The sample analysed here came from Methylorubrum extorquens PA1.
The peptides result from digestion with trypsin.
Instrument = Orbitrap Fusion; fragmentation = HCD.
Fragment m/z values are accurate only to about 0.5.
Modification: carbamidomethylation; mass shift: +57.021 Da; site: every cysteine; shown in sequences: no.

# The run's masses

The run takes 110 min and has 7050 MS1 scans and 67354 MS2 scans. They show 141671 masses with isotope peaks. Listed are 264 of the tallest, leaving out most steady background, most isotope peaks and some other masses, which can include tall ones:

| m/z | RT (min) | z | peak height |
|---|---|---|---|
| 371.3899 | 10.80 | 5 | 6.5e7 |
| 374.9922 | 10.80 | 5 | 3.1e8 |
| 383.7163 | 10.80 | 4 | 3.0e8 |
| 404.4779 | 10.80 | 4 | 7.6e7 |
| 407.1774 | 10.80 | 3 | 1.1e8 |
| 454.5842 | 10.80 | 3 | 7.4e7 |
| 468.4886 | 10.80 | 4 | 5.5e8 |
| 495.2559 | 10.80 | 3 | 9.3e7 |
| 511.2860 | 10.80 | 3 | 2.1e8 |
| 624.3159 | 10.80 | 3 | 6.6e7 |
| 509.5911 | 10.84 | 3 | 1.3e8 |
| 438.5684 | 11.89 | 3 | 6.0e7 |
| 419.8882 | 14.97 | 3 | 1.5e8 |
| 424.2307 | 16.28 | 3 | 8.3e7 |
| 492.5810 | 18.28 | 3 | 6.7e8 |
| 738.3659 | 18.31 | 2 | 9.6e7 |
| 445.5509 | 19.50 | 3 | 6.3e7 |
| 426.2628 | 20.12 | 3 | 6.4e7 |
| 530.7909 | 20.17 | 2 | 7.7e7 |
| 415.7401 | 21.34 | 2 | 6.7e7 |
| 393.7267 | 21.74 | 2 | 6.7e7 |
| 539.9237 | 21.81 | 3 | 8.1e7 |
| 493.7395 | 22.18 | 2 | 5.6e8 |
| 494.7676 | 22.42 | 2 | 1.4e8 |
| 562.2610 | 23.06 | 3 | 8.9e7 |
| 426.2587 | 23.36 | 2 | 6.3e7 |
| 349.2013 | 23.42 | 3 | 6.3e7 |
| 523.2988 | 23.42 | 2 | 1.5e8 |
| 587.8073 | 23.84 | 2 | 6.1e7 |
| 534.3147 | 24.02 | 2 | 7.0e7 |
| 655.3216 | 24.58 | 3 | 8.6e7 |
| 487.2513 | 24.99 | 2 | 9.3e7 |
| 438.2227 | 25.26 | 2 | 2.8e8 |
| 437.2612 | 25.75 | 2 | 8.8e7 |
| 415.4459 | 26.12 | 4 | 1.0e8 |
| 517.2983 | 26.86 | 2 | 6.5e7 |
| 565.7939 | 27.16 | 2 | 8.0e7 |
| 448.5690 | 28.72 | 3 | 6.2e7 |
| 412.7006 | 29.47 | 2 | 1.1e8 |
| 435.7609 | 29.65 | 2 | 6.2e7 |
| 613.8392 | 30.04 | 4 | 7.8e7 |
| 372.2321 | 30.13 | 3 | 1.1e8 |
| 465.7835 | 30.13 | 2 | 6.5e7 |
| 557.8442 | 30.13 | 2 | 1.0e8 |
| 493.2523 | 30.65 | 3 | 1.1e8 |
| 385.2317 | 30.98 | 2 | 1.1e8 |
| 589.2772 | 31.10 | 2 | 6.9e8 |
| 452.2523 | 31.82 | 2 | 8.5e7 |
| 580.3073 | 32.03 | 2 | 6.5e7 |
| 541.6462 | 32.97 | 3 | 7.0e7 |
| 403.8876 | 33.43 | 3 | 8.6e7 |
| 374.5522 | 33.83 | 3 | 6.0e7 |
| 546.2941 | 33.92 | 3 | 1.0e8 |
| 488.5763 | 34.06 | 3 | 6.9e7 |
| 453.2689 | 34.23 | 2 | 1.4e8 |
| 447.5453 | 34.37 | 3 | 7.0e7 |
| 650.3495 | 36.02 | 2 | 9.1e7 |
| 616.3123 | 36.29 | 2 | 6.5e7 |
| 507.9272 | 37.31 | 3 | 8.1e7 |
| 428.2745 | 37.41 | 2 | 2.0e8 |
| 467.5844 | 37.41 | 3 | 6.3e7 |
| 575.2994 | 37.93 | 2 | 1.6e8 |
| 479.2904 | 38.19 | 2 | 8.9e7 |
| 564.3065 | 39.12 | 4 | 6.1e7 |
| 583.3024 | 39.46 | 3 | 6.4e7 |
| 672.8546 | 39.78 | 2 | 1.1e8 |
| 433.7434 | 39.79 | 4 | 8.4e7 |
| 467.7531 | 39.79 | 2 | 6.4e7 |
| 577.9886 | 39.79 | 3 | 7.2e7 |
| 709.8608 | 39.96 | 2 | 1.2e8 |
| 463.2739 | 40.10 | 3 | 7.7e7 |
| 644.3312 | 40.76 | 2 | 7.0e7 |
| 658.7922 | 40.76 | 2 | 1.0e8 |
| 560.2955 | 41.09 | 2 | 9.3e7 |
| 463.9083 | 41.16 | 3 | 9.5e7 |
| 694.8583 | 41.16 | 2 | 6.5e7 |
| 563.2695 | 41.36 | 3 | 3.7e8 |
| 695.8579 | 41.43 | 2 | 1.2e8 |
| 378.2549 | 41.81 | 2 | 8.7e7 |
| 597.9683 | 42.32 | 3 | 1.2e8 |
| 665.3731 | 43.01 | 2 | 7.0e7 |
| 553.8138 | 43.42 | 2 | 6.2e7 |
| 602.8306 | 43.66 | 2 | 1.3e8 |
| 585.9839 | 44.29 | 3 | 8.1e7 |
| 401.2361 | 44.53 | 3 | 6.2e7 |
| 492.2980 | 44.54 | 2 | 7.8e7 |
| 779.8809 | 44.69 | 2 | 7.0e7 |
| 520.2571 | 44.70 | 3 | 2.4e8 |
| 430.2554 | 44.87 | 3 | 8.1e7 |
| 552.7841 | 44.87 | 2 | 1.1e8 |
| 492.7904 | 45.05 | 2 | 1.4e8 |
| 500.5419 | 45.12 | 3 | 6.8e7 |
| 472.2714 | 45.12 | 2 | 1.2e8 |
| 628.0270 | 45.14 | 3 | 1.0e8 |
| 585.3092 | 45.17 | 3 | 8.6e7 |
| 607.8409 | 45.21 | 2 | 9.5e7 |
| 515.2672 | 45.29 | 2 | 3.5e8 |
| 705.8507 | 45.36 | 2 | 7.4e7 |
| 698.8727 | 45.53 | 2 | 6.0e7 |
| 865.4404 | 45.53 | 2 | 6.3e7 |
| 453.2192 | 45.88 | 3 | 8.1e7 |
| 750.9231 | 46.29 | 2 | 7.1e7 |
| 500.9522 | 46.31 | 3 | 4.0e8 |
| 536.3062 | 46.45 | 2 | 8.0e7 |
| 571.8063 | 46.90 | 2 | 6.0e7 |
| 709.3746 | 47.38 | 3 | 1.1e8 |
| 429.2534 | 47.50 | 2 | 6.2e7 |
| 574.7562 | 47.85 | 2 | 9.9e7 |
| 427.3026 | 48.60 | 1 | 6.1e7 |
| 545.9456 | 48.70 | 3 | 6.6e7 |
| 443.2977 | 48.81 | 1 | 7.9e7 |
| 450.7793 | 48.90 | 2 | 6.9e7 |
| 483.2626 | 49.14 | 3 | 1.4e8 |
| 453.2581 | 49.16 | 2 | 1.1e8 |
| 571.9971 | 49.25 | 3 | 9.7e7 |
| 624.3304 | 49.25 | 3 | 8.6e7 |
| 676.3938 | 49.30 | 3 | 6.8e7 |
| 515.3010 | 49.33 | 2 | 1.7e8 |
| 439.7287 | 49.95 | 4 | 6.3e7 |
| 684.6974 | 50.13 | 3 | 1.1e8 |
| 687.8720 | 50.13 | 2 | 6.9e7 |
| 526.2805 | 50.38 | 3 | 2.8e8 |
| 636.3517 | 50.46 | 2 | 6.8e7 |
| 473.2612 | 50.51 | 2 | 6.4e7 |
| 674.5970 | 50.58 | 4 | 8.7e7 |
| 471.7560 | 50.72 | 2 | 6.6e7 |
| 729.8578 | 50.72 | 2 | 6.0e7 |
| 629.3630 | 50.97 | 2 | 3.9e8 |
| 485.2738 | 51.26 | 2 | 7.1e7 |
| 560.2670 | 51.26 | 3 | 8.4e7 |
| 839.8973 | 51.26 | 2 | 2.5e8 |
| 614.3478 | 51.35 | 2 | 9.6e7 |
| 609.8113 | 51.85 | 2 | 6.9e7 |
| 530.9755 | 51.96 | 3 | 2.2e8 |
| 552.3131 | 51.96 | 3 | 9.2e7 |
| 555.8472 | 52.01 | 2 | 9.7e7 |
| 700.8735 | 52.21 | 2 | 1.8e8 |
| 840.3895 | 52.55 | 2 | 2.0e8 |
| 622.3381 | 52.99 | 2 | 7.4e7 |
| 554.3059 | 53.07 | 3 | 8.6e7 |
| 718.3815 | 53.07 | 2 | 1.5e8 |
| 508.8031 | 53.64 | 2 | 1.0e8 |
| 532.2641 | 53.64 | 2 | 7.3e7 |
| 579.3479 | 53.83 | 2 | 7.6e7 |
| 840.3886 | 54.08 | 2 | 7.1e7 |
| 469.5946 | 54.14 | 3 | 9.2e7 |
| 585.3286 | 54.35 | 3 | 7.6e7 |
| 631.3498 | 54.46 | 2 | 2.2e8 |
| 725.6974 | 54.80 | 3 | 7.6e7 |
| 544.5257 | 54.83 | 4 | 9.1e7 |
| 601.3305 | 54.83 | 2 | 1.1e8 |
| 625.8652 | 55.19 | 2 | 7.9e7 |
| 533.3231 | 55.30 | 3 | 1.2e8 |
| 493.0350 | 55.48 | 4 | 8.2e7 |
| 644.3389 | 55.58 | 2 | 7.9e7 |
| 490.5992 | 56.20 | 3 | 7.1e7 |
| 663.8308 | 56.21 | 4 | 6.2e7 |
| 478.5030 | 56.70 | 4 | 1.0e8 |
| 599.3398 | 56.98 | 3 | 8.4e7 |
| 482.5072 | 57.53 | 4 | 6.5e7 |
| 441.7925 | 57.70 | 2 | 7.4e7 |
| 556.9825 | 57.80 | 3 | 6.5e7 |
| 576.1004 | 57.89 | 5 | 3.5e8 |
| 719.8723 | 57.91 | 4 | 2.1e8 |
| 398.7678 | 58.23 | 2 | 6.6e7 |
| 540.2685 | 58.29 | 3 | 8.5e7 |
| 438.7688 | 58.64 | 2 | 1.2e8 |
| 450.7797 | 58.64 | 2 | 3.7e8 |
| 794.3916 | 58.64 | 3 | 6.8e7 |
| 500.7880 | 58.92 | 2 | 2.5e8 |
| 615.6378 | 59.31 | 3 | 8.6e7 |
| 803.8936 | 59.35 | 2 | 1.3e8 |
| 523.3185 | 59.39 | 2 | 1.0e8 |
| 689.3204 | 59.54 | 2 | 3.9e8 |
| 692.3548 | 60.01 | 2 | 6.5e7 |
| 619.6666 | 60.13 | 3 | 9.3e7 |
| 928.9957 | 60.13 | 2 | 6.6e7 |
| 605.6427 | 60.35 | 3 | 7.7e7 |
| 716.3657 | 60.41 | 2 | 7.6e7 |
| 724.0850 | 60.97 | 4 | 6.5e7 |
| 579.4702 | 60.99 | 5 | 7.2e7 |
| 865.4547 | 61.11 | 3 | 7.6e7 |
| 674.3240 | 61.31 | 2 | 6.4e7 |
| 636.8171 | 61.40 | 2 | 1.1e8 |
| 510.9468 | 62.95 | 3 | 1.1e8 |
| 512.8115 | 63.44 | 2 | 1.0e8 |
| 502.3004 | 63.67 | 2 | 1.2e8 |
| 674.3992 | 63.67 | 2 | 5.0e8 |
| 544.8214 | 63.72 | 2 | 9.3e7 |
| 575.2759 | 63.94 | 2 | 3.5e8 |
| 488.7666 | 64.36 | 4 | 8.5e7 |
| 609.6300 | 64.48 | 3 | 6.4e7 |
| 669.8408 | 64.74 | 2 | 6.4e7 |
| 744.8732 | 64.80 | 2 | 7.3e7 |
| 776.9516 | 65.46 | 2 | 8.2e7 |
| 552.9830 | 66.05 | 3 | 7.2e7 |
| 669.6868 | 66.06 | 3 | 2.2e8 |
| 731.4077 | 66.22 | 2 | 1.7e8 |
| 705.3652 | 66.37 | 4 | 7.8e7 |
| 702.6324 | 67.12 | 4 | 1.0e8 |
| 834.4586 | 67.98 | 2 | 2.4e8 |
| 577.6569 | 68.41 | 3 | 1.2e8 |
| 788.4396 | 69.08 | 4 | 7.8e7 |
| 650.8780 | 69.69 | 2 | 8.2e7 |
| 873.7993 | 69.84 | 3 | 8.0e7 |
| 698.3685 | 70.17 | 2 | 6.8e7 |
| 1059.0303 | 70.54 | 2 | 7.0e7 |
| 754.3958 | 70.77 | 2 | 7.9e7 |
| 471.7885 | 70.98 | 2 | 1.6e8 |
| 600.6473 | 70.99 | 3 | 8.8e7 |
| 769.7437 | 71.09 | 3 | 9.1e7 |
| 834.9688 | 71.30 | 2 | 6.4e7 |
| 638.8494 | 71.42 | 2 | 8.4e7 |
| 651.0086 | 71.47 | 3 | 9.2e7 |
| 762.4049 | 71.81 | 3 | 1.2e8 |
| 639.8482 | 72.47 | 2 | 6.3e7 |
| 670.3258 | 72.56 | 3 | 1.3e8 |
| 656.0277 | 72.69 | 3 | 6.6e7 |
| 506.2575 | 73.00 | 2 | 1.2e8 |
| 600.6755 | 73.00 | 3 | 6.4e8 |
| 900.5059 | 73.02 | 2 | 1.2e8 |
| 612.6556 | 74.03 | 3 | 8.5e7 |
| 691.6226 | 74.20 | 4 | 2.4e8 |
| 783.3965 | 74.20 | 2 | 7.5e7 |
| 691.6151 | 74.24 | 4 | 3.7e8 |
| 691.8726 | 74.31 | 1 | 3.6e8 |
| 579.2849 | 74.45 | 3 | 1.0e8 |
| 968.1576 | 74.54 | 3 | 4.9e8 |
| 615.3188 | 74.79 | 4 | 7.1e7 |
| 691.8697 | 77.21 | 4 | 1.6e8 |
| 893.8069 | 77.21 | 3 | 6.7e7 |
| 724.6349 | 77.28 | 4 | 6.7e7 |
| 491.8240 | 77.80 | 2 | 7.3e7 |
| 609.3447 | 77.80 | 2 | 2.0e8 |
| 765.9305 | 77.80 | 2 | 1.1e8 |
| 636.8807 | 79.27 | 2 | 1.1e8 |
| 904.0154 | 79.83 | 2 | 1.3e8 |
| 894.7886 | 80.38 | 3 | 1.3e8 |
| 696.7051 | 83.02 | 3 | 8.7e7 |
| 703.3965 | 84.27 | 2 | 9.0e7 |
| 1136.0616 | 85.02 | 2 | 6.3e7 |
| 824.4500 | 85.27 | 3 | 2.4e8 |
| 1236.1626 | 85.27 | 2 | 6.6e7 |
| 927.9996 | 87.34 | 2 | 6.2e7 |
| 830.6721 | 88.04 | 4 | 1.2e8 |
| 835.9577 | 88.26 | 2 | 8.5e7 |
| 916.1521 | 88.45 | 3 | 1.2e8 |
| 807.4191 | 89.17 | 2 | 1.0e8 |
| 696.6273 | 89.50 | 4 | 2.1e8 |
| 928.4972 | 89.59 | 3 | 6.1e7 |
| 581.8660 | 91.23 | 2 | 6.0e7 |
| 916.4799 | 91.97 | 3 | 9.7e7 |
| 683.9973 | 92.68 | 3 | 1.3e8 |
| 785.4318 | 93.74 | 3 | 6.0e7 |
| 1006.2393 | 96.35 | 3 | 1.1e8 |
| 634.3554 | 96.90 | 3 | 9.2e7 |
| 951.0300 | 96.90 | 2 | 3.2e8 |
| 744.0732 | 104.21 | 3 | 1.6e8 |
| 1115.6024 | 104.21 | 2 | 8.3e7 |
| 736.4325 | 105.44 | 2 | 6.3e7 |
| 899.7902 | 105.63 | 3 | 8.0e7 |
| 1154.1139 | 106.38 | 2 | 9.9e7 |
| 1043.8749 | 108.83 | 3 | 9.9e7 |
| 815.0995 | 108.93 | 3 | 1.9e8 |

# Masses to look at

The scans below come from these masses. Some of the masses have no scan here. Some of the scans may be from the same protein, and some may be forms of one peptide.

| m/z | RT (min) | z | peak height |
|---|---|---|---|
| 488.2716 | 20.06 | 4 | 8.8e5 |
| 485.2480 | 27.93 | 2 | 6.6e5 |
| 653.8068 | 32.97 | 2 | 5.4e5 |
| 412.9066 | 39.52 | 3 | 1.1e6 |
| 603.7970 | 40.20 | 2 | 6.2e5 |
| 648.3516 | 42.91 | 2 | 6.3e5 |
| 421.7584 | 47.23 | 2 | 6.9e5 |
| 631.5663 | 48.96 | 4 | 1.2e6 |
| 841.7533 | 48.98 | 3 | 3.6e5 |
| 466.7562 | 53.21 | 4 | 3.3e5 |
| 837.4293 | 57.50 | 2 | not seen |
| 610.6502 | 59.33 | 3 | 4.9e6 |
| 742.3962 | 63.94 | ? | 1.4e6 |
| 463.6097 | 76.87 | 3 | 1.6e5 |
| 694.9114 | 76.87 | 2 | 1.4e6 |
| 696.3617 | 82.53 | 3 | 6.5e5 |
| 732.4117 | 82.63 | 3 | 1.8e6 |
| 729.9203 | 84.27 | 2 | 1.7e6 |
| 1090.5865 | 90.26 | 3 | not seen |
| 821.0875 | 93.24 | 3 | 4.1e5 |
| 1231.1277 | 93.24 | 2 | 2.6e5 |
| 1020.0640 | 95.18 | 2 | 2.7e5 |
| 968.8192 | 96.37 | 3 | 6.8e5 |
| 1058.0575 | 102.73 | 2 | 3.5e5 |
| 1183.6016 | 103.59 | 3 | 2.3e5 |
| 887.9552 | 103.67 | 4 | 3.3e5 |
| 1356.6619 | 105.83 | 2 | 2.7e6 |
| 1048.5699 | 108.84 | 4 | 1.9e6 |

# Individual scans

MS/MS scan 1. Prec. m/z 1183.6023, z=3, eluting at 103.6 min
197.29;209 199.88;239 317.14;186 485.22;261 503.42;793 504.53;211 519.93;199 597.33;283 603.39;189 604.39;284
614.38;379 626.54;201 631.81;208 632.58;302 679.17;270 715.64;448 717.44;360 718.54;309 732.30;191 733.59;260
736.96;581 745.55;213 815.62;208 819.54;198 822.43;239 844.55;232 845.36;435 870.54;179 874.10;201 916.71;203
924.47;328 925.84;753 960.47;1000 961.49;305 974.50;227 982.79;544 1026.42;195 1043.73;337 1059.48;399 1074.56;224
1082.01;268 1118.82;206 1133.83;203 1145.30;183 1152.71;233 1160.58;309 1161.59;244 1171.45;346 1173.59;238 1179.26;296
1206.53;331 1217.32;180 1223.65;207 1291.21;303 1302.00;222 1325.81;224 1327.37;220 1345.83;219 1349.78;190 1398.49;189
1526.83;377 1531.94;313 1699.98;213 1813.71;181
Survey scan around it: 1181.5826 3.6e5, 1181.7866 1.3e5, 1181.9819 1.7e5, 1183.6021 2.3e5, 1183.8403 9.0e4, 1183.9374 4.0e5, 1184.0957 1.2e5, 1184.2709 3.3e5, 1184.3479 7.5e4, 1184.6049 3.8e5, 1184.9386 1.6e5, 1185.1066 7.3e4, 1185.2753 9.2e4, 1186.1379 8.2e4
Suggested sequence: GKFDAIIVETTGLADPAPVAQTFFVDQDVGEAAR
How sure: fairly high
Annotated peaks: {"960.47": "y(9)", "503.42": "y(5)", "925.84": "y(17)++", "845.36": "y(8)", "1059.48": "y(10)", "614.38": "b(6)-H2O", "717.44": "y(7)", "1206.53": "y(11)", "1531.94": "b(15)", "961.49": "y(9) 13C", "632.58": "b(6)", "485.22": "y(5)-H2O", "844.55": "b(8)", "1074.56": "b(10)", "1345.83": "b(13)", "745.55": "b(7)", "1699.98": "b(17)", "504.53": "y(5) 13C", "916.71": "y(17)-H2O++", "317.14": "y(3)"}

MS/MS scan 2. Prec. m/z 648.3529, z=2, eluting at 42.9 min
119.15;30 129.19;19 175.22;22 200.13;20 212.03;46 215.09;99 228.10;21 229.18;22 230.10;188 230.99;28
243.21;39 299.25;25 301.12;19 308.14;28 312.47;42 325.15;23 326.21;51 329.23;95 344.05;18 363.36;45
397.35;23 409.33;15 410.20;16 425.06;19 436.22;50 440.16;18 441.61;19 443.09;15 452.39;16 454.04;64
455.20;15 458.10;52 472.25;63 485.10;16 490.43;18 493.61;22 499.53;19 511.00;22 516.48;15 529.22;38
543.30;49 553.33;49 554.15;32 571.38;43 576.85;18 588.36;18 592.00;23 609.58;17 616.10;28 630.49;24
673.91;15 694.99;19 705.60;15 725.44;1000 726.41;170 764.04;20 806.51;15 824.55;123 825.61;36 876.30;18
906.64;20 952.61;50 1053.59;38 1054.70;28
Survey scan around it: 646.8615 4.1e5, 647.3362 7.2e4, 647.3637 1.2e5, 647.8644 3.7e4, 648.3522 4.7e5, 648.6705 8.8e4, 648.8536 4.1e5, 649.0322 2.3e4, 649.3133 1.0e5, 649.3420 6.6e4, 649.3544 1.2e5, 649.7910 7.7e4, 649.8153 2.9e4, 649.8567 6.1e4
Suggested sequence: EITQVPVAEGPR
How sure: high
Annotated peaks: {"725.44": "y(7)", "726.41": "y(7) 13C", "824.55": "y(8)", "215.09": "a(2)", "329.23": "y(3)", "472.25": "b(4)", "326.21": "b(3)-H2O", "952.61": "y(9)", "553.33": "b(5)-H2O", "543.30": "a(5)", "363.36": "y(7)++", "571.38": "b(5)", "243.21": "b(2)", "529.22": "y(5)", "1053.59": "y(10)", "825.61": "y(8) 13C", "1054.70": "y(10) 13C", "175.22": "y(1)"}

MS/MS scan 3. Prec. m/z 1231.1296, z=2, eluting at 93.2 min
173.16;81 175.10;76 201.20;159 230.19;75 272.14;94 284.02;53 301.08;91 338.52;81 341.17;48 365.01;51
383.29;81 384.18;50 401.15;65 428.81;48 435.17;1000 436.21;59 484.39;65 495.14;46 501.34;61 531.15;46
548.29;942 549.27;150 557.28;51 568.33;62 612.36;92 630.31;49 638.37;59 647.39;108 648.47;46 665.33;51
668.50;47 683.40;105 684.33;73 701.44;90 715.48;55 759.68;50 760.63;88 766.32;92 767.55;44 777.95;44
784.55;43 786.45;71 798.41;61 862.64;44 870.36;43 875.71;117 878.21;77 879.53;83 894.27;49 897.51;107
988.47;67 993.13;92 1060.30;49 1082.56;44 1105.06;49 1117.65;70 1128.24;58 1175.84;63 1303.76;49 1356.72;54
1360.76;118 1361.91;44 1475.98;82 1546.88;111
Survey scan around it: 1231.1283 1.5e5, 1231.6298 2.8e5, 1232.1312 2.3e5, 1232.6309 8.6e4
Suggested sequence: TVAETQATLADGADEIDLVLPYR
How sure: high
Annotated peaks: {"435.17": "y(3)", "548.29": "y(4)", "201.20": "b(2)", "549.27": "y(4) 13C", "1360.76": "y(12)", "875.71": "y(7)", "1546.88": "y(14)", "647.39": "y(5)", "897.51": "b(9)-H2O", "683.40": "b(7)-H2O", "272.14": "b(3)", "612.36": "b(6)-H2O", "701.44": "b(7)", "760.63": "y(6)", "1475.98": "y(13)", "338.52": "y(2)", "173.16": "a(2)", "383.29": "b(4)-H2O", "175.10": "y(1)", "1117.65": "y(9)", "988.47": "y(8)", "484.39": "b(5)-H2O", "401.15": "b(4)", "436.21": "y(3) 13C", "630.31": "b(6)", "1303.76": "y(11)", "648.47": "y(5) 13C", "1361.91": "y(12) 13C", "784.55": "b(8)-H2O"}

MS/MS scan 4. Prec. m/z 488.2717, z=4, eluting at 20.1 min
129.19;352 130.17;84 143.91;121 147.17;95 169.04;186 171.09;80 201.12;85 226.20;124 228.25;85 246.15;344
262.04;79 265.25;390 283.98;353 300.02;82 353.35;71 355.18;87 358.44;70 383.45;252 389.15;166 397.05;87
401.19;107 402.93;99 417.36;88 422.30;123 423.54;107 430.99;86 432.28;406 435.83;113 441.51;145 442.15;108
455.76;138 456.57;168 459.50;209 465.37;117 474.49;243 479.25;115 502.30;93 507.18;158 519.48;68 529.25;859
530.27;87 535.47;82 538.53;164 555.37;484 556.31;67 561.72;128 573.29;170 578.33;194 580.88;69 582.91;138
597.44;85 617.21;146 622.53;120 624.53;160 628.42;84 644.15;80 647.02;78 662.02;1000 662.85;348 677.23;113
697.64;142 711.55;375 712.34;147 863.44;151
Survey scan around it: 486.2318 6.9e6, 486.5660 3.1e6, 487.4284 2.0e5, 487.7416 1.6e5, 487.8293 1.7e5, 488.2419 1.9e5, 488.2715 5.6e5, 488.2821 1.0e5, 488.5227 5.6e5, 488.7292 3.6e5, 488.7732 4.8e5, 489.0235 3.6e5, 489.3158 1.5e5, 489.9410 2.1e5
Suggested sequence: SREEAKPKPVAEVPADVK
How sure: high
Annotated peaks: {"662.02": "b(12)++", "529.25": "y(5)", "432.28": "y(4)", "265.25": "y(5)++", "711.55": "b(13)++", "129.19": "y(1)-H2O", "246.15": "y(2)", "573.29": "b(5)", "561.72": "b(10)++", "226.20": "b(2)-H2O", "147.17": "y(1)", "502.30": "b(4)", "530.27": "y(5) 13C", "355.18": "b(3)-H2O", "597.44": "b(11)++", "228.25": "y(2)-H2O", "628.42": "y(6)"}

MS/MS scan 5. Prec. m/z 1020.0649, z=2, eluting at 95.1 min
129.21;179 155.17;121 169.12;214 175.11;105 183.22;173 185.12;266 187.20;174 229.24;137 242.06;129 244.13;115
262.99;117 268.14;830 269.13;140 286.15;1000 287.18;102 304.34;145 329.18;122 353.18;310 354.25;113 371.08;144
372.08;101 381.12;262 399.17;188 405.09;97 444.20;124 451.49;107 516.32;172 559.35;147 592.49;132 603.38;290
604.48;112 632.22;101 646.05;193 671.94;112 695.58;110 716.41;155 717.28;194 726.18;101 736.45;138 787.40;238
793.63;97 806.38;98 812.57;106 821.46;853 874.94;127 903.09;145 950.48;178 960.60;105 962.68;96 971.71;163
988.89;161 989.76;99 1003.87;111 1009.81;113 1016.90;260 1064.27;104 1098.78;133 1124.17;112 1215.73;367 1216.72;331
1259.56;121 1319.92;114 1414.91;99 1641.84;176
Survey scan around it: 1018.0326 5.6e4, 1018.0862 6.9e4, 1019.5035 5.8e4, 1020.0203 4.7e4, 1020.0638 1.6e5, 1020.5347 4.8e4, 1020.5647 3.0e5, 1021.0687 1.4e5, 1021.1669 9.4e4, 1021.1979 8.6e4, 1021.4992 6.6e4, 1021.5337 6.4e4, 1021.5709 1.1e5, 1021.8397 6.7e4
Suggested sequence: LATIPVGTAPFALALSPDER
How sure: high
Annotated peaks: {"286.15": "b(3)", "268.14": "b(3)-H2O", "1215.73": "y(11)", "1216.72": "y(11) 13C", "603.38": "y(5)", "185.12": "b(2)", "381.12": "b(4)-H2O", "787.40": "y(7)", "399.17": "b(4)", "516.32": "y(4)", "971.71": "y(9)", "716.41": "y(6)", "304.34": "y(2)", "604.48": "y(5) 13C", "175.11": "y(1)", "806.38": "b(9)-H2O"}

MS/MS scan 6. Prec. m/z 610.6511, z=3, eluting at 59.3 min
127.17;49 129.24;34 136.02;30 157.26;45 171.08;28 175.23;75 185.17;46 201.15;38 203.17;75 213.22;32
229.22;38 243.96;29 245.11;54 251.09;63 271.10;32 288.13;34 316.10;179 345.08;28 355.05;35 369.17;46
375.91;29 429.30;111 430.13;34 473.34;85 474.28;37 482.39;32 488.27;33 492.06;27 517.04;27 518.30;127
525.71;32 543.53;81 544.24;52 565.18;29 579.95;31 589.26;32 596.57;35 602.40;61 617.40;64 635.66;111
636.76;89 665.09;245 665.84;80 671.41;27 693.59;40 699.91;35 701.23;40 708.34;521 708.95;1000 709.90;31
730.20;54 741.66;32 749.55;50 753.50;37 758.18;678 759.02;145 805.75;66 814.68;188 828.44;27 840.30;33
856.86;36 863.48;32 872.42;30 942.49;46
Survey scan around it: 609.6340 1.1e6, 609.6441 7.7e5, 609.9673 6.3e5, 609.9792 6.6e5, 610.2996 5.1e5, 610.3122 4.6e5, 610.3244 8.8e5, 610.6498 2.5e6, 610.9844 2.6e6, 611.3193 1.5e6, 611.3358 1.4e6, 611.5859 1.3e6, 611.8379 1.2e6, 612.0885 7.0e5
Suggested sequence: SDLVSGADLDRVEGQIR
How sure: high
Annotated peaks: {"758.18": "y(14)++", "708.34": "y(13)++ or b(14)++", "665.09": "y(12)++", "814.68": "y(15)++", "316.10": "b(3)", "429.30": "y(7)++", "473.34": "y(4)", "543.53": "y(9)++", "203.17": "b(2)", "602.40": "y(5)", "828.44": "b(16)++"}

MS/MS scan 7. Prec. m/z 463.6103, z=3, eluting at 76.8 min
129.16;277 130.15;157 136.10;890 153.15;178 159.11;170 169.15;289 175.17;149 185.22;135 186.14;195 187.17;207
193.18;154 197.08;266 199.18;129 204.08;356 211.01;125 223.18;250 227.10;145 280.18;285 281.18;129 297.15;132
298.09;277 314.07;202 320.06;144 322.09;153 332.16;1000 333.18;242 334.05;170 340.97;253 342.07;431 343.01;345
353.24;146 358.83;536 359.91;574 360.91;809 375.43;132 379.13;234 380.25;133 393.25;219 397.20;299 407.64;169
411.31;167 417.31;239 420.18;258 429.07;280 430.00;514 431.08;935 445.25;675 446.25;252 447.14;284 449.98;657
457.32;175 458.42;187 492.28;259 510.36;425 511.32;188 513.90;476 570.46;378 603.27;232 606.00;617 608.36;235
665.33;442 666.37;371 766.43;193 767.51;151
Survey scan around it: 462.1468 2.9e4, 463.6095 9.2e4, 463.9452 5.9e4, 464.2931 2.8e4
Suggested sequence: IPVTVLTGYLGAGK
How sure: high
Annotated peaks: {"332.16": "y(4)", "136.10": "Y immonium", "445.25": "y(5)", "665.33": "y(7)", "510.36": "b(5)", "204.08": "y(2)", "492.28": "b(5)-H2O", "446.25": "y(5) 13C", "608.36": "y(6)", "393.25": "b(4)-H2O", "186.14": "y(2)-H2O", "766.43": "y(8)", "511.32": "b(5) 13C", "411.31": "b(4)"}

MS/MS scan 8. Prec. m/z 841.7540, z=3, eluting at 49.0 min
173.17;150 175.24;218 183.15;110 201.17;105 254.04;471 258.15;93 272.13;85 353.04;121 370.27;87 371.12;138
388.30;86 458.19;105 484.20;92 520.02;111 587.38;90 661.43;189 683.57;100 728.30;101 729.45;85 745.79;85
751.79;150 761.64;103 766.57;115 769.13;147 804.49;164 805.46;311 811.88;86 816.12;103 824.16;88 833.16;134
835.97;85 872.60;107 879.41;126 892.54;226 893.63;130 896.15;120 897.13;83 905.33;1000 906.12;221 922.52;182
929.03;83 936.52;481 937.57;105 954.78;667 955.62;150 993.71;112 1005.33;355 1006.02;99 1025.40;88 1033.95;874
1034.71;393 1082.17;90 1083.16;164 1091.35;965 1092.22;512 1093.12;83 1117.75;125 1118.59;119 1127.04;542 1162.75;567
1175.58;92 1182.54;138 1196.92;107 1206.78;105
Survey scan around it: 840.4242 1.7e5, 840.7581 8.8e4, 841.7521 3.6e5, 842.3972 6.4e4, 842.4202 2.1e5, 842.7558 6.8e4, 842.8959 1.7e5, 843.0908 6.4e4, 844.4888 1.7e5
Suggested sequence: LSAADGTVEASAETGRDPAHIALDR
How sure: high
Annotated peaks: {"905.33": "y(17)++", "1091.35": "y(21)++", "1033.95": "y(20)++", "954.78": "y(18)++", "1127.04": "y(22)++", "1005.33": "y(19)++", "892.54": "y(8)", "175.24": "y(1)", "661.43": "y(12)++", "173.17": "a(2)", "893.63": "y(8) 13C", "1117.75": "b(23)++ or y(22)-H2O++", "183.15": "b(2)-H2O", "201.17": "b(2)", "458.19": "b(5)", "761.64": "y(14)++", "587.38": "y(5)", "1025.40": "b(21)++", "835.97": "parent-H2O+++", "272.13": "b(3)"}

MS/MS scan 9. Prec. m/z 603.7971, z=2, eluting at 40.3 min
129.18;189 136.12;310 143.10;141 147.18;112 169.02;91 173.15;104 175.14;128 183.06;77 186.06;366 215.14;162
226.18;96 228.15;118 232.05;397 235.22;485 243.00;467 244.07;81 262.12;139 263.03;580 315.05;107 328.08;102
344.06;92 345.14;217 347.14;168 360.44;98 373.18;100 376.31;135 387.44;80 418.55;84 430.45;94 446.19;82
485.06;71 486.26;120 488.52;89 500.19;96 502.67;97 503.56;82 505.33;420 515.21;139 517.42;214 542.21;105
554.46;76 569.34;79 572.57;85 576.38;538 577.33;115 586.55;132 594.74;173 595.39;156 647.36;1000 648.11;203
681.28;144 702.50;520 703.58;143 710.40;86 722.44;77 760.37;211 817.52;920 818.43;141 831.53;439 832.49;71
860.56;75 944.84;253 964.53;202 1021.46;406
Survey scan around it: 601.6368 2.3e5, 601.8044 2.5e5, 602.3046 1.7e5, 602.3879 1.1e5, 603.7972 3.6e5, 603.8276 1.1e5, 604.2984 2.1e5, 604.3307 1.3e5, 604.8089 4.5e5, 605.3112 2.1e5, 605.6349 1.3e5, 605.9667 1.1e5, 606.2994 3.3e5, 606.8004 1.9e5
Suggested sequence: GQGFGLAASADGR
How sure: high
Annotated peaks: {"647.36": "y(7)", "817.52": "y(9)", "576.38": "y(6)", "702.50": "b(8)", "243.00": "b(3)", "505.33": "y(5)", "1021.46": "y(11)", "232.05": "y(2)", "186.06": "b(2)", "760.37": "y(8)", "964.53": "y(10)", "594.74": "parent-H2O++", "347.14": "y(3)", "215.14": "a(3) or y(2)-NH3", "703.58": "b(8) 13C", "818.43": "y(9) 13C", "175.14": "y(1)", "577.33": "y(6) 13C", "542.21": "b(6)-H2O", "373.18": "b(4)-NH3", "226.18": "b(3)-NH3", "169.02": "b(2)-NH3", "860.56": "b(10)"}

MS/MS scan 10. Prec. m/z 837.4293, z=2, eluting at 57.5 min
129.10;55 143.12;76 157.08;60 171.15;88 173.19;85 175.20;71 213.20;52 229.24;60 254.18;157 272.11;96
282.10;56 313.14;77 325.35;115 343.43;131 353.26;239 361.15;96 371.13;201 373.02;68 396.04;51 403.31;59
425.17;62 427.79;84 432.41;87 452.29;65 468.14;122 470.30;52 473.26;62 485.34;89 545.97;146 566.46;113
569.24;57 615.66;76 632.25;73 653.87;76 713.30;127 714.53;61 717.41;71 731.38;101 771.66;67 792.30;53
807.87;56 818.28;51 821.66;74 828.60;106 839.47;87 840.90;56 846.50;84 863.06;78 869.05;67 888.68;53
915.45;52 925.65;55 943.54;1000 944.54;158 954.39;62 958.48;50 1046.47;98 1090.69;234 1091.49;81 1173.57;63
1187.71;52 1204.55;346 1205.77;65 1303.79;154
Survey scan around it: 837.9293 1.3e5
Suggested sequence: VATVVNFPEGGEAVER
How sure: high
Annotated peaks: {"943.54": "y(9)", "1204.55": "y(11)", "353.26": "b(4)-H2O", "1090.69": "y(10)", "371.13": "b(4)", "944.54": "y(9) 13C", "254.18": "b(3)-H2O", "1303.79": "y(12)", "545.97": "y(10)++", "343.43": "a(4)", "713.30": "b(7)-H2O", "566.46": "b(6)-H2O", "731.38": "b(7)", "272.11": "b(3)", "171.15": "b(2)", "846.50": "y(8)", "1091.49": "y(10) 13C", "143.12": "a(2)", "717.41": "y(7)", "175.20": "y(1)", "452.29": "b(5)-H2O", "157.08": "y(1)-H2O", "403.31": "y(3)", "1187.71": "y(11)-NH3", "470.30": "b(5)"}

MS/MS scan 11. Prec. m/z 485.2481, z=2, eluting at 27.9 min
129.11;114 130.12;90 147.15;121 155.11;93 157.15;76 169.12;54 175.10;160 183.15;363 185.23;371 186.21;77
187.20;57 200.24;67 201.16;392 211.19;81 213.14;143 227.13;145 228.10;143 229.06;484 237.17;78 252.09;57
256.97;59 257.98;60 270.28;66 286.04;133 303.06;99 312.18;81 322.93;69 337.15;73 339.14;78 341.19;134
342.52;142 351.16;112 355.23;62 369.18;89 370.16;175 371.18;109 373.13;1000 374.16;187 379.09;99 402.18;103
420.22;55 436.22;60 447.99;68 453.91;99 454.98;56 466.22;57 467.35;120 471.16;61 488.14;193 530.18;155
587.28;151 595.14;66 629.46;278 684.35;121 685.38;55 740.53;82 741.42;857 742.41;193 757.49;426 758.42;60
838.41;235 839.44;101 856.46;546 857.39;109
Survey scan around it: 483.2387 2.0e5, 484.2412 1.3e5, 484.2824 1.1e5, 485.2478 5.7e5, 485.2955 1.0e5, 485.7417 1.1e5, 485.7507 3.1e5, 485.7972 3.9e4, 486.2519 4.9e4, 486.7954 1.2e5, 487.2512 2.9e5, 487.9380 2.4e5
Suggested sequence: IDGPVDPEK
How sure: high
Annotated peaks: {"373.13": "y(3)", "741.42": "y(7)", "856.46": "y(8)", "229.06": "b(2)", "201.16": "a(2)", "838.41": "y(8)-H2O", "488.14": "y(4)", "742.41": "y(7) 13C", "374.16": "y(3) 13C", "587.28": "y(5)", "286.04": "b(3)", "147.15": "y(1)", "684.35": "y(6)", "129.11": "y(1)-H2O", "857.39": "y(8) 13C", "839.44": "y(8)-H2O 13C", "211.19": "b(2)-H2O", "471.16": "y(4)-NH3", "685.38": "y(6) 13C"}

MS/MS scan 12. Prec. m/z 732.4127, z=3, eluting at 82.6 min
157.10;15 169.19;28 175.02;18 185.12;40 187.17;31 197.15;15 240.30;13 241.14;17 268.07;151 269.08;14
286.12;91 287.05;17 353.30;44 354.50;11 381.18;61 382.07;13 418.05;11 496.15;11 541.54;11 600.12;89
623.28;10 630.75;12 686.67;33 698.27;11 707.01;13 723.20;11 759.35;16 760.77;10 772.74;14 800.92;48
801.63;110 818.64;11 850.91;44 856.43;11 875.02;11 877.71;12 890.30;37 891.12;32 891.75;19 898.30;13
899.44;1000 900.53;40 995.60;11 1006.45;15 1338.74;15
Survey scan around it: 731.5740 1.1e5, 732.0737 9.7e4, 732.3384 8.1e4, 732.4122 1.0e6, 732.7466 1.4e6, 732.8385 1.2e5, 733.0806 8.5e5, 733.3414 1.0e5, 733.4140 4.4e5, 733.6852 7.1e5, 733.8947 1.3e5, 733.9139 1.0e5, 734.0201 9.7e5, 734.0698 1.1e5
Suggested sequence: LATIPVGTAPFALALSPDERR
How sure: fairly high
Annotated peaks: {"899.44": "y(17)++", "268.07": "b(3)-H2O", "286.12": "b(3)", "600.12": "y(17)+++", "381.18": "b(4)-H2O", "800.92": "y(15)++", "850.91": "y(16)++", "185.12": "b(2)", "686.67": "y(12)++", "382.07": "b(4)-H2O 13C"}

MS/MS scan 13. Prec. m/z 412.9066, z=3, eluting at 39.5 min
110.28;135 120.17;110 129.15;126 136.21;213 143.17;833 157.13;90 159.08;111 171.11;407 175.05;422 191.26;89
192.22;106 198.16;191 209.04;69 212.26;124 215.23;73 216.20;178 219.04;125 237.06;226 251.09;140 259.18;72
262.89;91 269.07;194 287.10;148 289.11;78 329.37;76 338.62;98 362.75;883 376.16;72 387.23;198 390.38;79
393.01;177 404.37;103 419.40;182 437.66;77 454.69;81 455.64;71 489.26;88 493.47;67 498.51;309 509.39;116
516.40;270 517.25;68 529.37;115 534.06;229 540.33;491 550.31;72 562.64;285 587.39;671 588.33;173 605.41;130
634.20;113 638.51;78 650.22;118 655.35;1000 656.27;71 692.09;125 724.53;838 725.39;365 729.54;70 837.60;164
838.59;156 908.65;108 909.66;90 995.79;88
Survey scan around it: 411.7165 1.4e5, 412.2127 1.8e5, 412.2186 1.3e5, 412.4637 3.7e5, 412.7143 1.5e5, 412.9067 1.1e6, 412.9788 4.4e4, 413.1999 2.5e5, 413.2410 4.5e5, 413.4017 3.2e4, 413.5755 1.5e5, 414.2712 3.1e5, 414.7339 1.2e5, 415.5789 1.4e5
Suggested sequence: IGASALHAELVR
How sure: low
Alternatives: LGASALHAELVR [low]
Annotated peaks for the first candidate: {"362.75": "y(6)++", "724.53": "y(6)", "143.17": "a(2)", "587.39": "y(5)", "175.05": "y(1)", "171.11": "b(2)", "725.39": "y(6) 13C", "498.51": "y(9)++", "562.64": "y(11)++", "516.40": "y(4)", "534.06": "y(10)++", "387.23": "y(3)", "419.40": "y(7)++", "588.33": "y(5) 13C", "837.60": "y(7)", "110.28": "H immonium", "650.22": "b(7)", "908.65": "y(8)", "157.13": "y(1)-H2O", "995.79": "y(9)", "454.69": "y(8)++", "329.37": "b(4)", "517.25": "y(4) 13C"}

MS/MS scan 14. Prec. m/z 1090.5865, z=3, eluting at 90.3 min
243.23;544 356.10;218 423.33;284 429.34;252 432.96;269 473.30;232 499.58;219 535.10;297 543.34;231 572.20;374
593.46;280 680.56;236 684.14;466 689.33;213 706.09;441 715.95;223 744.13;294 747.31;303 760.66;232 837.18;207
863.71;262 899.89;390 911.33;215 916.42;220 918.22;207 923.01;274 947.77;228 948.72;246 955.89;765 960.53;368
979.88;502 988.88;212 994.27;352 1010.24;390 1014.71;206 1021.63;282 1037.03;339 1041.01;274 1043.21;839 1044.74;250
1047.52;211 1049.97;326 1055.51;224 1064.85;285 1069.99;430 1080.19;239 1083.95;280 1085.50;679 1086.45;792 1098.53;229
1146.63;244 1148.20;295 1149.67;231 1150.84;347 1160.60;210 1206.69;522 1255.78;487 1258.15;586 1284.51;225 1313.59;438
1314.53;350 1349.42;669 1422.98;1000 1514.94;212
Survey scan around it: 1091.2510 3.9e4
Suggested sequence: NQIAFADVILLNKSDLVSGADLDRVEGQIR
How sure: fairly high
Annotated peaks: {"1085.50": "y(9) or b(10)", "243.23": "b(2)", "979.88": "y(18)++", "1255.78": "y(23)++", "1313.59": "y(24)++", "1010.24": "y(28)+++", "1037.03": "y(19)++", "1083.95": "b(21)-H2O++ or y(20)-H2O++", "429.34": "y(7)++", "948.72": "y(26)+++", "473.30": "y(4)", "1149.67": "y(21)++ or b(22)++", "356.10": "b(3)"}

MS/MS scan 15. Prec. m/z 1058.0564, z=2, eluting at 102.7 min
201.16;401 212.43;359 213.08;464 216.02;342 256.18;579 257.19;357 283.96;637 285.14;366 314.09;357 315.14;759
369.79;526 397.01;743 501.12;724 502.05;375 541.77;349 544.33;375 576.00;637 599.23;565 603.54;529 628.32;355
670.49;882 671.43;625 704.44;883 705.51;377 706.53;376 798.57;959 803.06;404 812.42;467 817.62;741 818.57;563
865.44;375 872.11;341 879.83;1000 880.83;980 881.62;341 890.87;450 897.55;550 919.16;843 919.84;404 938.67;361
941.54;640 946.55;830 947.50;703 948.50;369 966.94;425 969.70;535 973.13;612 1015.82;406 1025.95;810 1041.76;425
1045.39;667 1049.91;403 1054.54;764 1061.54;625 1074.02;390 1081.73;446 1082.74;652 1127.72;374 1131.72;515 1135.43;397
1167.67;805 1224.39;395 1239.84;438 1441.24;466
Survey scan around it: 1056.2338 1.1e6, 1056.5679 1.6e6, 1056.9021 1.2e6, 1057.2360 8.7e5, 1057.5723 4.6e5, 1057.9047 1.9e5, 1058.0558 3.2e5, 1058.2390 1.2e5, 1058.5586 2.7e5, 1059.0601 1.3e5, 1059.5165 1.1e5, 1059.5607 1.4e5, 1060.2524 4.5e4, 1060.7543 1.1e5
Suggested sequence: FMPWISNLTQVQGPDILR
How sure: fairly high
Annotated peaks: {"798.57": "y(7)", "670.49": "y(6)", "919.16": "y(16)++", "897.55": "y(8)", "1239.84": "y(11)", "544.33": "b(4)-H2O"}

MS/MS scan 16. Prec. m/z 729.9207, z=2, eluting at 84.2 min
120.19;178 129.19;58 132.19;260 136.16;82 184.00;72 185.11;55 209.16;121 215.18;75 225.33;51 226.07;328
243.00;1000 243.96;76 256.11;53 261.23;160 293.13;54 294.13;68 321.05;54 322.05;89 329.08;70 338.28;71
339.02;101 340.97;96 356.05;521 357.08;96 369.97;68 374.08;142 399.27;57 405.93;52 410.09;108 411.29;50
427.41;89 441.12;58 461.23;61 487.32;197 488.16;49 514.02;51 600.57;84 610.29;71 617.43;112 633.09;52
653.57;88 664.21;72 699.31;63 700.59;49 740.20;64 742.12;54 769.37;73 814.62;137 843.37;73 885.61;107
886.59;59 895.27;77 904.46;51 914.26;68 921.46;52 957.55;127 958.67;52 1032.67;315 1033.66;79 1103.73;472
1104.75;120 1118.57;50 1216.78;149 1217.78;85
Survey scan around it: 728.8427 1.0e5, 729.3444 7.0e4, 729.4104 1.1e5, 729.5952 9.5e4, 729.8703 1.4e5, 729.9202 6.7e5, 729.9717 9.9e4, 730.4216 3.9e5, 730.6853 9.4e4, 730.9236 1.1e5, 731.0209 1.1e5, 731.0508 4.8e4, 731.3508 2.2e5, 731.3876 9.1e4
Suggested sequence: NQIAFADVILLNK
How sure: high
Annotated peaks: {"243.00": "b(2)", "356.05": "b(3)", "1103.73": "y(10)", "226.07": "b(2)-NH3", "1032.67": "y(9)", "487.32": "y(4)", "120.19": "F immonium", "261.23": "y(2)", "1216.78": "y(11)", "374.08": "y(3)", "814.62": "y(7)", "1104.75": "y(10) 13C", "617.43": "a(6)", "410.09": "b(4)-NH3", "885.61": "y(8)", "357.08": "b(3) 13C", "427.41": "b(4)", "1217.78": "y(11) 13C", "600.57": "y(5)", "1033.66": "y(9) 13C", "215.18": "a(2)", "338.28": "b(3)-H2O", "886.59": "y(8) 13C", "129.19": "y(1)-H2O", "399.27": "a(4)", "225.33": "b(2)-H2O", "488.16": "y(4) 13C"}

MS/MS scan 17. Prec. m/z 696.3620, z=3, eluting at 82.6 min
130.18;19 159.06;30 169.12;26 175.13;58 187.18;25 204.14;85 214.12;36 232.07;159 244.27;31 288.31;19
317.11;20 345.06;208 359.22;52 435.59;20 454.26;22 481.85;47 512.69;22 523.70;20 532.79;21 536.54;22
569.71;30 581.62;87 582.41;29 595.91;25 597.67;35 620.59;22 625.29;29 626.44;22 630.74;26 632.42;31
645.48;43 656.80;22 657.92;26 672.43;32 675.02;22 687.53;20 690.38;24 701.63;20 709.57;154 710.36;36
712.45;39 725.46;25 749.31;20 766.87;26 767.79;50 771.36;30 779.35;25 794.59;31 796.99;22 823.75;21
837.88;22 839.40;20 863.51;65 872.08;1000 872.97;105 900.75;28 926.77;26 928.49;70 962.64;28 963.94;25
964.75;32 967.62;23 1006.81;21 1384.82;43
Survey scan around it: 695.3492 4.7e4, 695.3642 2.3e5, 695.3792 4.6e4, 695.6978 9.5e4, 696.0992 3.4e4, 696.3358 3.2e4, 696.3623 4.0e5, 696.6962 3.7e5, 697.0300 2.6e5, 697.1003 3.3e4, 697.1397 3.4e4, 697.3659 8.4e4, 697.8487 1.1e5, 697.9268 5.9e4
Suggested sequence: CAIPLDQVLDRNAFDLAR
How sure: high
Annotated peaks: {"872.08": "y(15)++", "345.06": "b(3)", "232.07": "b(2)", "709.57": "y(12)++", "581.62": "y(15)+++", "204.14": "a(2)", "928.49": "y(16)++", "175.13": "y(1)", "359.22": "y(3)", "481.85": "y(8)++", "645.48": "y(11)++", "214.12": "b(2)-H2O", "962.64": "y(8)", "766.87": "y(13)++", "595.91": "y(10)++", "963.94": "y(17)++", "317.11": "a(3)"}

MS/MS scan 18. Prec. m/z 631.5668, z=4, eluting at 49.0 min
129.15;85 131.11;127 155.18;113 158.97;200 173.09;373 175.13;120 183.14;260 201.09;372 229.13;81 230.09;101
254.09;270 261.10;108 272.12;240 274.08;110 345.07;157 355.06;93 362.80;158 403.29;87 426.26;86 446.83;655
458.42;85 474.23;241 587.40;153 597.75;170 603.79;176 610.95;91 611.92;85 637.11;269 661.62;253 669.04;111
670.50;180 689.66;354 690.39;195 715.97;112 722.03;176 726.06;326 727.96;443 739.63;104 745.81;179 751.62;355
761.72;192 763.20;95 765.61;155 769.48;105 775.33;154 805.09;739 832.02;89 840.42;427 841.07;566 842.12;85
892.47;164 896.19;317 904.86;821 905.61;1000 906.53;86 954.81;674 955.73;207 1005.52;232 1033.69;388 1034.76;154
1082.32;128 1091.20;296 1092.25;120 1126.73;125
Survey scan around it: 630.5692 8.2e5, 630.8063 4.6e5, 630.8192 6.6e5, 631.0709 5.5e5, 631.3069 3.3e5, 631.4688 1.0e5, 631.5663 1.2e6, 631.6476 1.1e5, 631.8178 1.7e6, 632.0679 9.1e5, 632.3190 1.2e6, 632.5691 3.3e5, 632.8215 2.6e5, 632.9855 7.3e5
The same neutral mass as scan 8, at another charge and at about the same time. Recurring here: that scan's y(8), y(12)++, y(14)++, y(17)++, y(18)++, y(20)++, y(21)++ and y(22)++.
Suggested sequence: LSAADGTVEASAETGRDPAHIALDR
How sure: high
Annotated peaks: {"904.86": "y(17)++", "805.09": "y(15)++", "954.81": "y(18)++", "446.83": "y(8)++", "727.96": "y(21)+++", "840.42": "y(16)++", "1033.69": "y(20)++", "173.09": "a(2)", "201.09": "b(2)", "751.62": "y(22)+++", "689.66": "y(20)+++", "726.06": "y(13)++", "1091.20": "y(21)++", "254.09": "b(3)-H2O", "183.14": "b(2)-H2O", "661.62": "y(12)++", "474.23": "y(4)", "272.12": "b(3)", "761.72": "y(14)++", "670.50": "y(19)+++", "603.79": "y(17)+++", "892.47": "y(8)", "362.80": "y(6)++", "775.33": "y(23)+++", "587.40": "y(5)", "1126.73": "y(22)++", "175.13": "y(1)", "610.95": "y(11)++", "403.29": "y(3)", "458.42": "b(10)++ or b(5)"}

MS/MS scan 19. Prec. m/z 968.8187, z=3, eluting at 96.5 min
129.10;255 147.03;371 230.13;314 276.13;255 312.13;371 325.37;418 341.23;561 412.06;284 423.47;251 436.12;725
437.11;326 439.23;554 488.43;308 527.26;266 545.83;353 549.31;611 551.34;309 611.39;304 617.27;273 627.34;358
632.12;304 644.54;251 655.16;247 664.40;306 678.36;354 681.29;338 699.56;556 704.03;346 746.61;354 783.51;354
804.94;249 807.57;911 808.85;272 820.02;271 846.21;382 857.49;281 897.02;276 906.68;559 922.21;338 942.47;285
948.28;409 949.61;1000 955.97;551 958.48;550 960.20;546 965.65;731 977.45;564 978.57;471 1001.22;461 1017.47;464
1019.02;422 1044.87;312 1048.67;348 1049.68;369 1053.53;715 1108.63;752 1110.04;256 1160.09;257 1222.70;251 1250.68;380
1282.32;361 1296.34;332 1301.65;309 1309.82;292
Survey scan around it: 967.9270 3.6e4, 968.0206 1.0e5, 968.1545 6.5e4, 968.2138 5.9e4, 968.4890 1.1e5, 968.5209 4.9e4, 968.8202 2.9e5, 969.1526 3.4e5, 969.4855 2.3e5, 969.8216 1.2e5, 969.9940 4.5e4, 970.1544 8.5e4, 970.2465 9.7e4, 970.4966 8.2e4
Suggested sequence: RALPLLDLTDLSDACTTAAVEELCEK
How sure: high
Annotated peaks: {"807.57": "y(6)", "1108.63": "b(10)", "436.12": "y(3)", "549.31": "y(4)", "977.45": "y(8)", "341.23": "b(3)", "1250.68": "y(11)", "147.03": "y(1)", "1049.68": "b(20)++", "678.36": "y(5)", "1048.67": "y(9)", "551.34": "b(5)", "664.40": "b(6)", "611.39": "b(11)++", "129.10": "a(1) or y(1)-H2O", "276.13": "y(2)", "655.16": "b(12)++"}

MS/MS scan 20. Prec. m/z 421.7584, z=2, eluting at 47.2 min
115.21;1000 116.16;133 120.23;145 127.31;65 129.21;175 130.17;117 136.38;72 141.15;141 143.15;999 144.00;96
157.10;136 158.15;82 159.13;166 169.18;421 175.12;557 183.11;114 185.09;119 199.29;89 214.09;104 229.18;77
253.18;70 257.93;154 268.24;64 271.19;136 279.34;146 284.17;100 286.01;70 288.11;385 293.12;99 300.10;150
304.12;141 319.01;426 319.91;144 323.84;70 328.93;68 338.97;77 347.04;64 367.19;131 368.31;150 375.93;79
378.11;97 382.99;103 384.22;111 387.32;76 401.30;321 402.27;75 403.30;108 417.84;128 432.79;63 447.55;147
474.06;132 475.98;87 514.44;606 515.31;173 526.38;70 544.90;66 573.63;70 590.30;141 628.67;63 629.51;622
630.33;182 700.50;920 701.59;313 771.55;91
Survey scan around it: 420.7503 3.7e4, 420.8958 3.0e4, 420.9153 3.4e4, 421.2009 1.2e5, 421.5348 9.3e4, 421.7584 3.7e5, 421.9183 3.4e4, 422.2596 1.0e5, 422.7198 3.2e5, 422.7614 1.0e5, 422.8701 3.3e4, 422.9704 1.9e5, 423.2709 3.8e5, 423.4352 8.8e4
Suggested sequence: AAADLILR
How sure: high
Annotated peaks: {"115.21": "a(2)", "143.15": "b(2)", "700.50": "y(6)", "629.51": "y(5)", "514.44": "y(4)", "175.12": "y(1)", "288.11": "y(2)", "401.30": "y(3)", "701.59": "y(6) 13C", "630.33": "y(5) 13C", "515.31": "y(4) 13C", "257.93": "y(4)++", "271.19": "y(2)-NH3", "157.10": "y(1)-H2O", "214.09": "b(3)", "771.55": "y(7)", "402.27": "y(3) 13C"}

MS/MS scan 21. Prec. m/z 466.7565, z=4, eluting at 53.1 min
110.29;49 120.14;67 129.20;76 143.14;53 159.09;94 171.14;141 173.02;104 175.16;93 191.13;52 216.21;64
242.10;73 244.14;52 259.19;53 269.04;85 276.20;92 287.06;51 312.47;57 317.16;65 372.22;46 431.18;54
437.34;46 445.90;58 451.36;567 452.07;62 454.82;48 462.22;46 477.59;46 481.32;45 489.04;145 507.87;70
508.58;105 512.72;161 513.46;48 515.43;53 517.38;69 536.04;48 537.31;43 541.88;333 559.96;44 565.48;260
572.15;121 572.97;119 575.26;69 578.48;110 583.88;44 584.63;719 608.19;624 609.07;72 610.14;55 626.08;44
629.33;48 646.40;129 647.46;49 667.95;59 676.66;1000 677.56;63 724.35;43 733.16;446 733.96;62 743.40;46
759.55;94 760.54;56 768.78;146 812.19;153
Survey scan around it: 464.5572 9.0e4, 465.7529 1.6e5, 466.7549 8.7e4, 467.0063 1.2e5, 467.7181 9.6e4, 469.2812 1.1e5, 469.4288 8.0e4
Suggested sequence: IGASALHAELVRAEEAAR
How sure: high
Annotated peaks: {"676.66": "y(12)++", "584.63": "y(17)+++", "608.19": "y(11)++", "451.36": "y(12)+++ or y(8)++", "733.16": "y(13)++", "541.88": "y(15)+++", "565.48": "y(16)+++", "512.72": "y(14)+++", "812.19": "y(15)++", "768.78": "y(14)++", "489.04": "y(13)+++", "171.14": "b(2)", "646.40": "y(6)", "572.15": "y(10)++", "759.55": "y(14)-H2O++", "159.09": "y(3)++", "175.16": "y(1)", "242.10": "b(3)", "507.87": "y(9)++", "575.26": "y(5)", "317.16": "y(3)", "143.14": "a(2)", "647.46": "y(6) 13C", "513.46": "b(6)"}

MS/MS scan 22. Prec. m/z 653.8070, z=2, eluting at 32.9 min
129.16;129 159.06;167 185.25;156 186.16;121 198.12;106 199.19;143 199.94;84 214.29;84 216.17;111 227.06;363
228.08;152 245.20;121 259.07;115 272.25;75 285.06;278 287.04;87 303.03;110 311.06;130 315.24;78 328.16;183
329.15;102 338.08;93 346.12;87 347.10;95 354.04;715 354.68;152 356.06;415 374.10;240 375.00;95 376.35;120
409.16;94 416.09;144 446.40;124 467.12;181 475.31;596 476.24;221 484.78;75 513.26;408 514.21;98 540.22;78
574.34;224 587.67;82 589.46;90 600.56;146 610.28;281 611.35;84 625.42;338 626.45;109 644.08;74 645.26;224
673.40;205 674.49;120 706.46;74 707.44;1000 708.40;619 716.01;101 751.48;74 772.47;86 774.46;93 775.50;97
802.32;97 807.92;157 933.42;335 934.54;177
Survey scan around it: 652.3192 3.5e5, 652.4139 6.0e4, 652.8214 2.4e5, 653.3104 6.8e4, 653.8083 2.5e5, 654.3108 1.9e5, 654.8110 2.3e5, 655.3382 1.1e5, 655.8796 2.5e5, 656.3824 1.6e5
Suggested sequence: SASGAPEPPPPHY
How sure: high
Annotated peaks: {"707.44": "y(6)", "354.04": "y(6)++", "356.06": "b(5)-H2O", "513.26": "y(4)", "933.42": "y(8)", "610.28": "y(5)", "285.06": "b(4)-H2O", "374.10": "b(5)", "934.54": "y(8) 13C", "159.06": "b(2)", "416.09": "y(3)", "303.03": "b(4)", "514.21": "y(4) 13C", "346.12": "a(5)", "611.35": "y(5) 13C"}

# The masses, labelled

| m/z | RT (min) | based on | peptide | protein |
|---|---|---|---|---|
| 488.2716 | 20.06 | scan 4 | SREEAKPKPVAEVPADVK | mscL |
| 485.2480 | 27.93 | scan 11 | IDGPVDPEK | GTP-binding protein (A0AAX3WMY4) |
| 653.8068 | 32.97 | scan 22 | SASGAPEPPPPHY | slyX |
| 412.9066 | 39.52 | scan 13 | IGASALHAELVR (I or L uncertain) | deoC |
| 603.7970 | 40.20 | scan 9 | GQGFGLAASADGR | YncE family protein (A0AAX3WEW9) |
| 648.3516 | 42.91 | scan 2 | EITQVPVAEGPR | a variant or close relative of YncE family protein (A0AAX3WEW9) |
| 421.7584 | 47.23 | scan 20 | AAADLILR | Oxidoreductase, FAD-binding subunit putative molybdopterin oxidoreductase, xanthine dehydrogenase family (A0A2N9AXB5) |
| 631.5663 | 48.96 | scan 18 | LSAADGTVEASAETGRDPAHIALDR | YncE family protein (A0AAX3WEW9) |
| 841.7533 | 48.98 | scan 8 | LSAADGTVEASAETGRDPAHIALDR | YncE family protein (A0AAX3WEW9) |
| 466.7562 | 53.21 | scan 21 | IGASALHAELVRAEEAAR | deoC |
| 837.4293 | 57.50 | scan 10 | VATVVNFPEGGEAVER | a variant or close relative of deoC |
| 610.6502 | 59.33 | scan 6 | SDLVSGADLDRVEGQIR | GTP-binding protein (A0AAX3WMY4) |
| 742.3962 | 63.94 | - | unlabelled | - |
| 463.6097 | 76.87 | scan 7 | IPVTVLTGYLGAGK | GTP-binding protein (A0AAX3WMY4) |
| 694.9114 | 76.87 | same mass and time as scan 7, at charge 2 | IPVTVLTGYLGAGK | GTP-binding protein (A0AAX3WMY4) |
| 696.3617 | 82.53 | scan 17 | CAIPLDQVLDRNAFDLAR | GTP-binding protein (A0AAX3WMY4) |
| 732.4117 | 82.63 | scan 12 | LATIPVGTAPFALALSPDERR | YncE family protein (A0AAX3WEW9) |
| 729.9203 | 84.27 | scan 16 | NQIAFADVILLNK | GTP-binding protein (A0AAX3WMY4) |
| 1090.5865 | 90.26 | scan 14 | NQIAFADVILLNKSDLVSGADLDRVEGQIR | GTP-binding protein (A0AAX3WMY4) |
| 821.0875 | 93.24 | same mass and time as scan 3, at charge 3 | TVAETQATLADGADEIDLVLPYR | a variant or close relative of deoC |
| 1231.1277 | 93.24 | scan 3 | TVAETQATLADGADEIDLVLPYR | a variant or close relative of deoC |
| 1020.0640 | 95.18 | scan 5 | LATIPVGTAPFALALSPDER | YncE family protein (A0AAX3WEW9) |
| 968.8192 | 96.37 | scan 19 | RALPLLDLTDLSDACTTAAVEELCEK | deoC |
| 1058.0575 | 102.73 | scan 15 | FMPWISNLTQVQGPDILR | GTP-binding protein (A0AAX3WMY4) |
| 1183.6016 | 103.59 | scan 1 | GKFDAIIVETTGLADPAPVAQTFFVDQDVGEAAR | GTP-binding protein (A0AAX3WMY4) |
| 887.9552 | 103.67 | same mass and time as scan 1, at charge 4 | GKFDAIIVETTGLADPAPVAQTFFVDQDVGEAAR | GTP-binding protein (A0AAX3WMY4) |
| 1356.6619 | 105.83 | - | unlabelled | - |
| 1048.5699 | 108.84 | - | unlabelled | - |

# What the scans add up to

- Scans 1, 6, 7, 11, 14, 15, 16 and 17: 8 peptides of GTP-binding protein (KEC54_10105, A0AAX3WMY4, Methylorubrum extorquens). These scans cover residues 13-26, 94-127, 152-181, 195-212 and 240-266 of its 328 residues.
- Scans 2, 5, 8, 9, 12 and 18: 5 peptides of YncE family protein (KEC54_23215, A0AAX3WEW9, Methylorubrum extorquens) or of its close relatives.
- Scans 3, 10, 13, 19 and 21: 5 peptides of Deoxyribose-phosphate aldolase (deoC, A0AAX3WBZ7, Methylorubrum extorquens) or of its close relatives.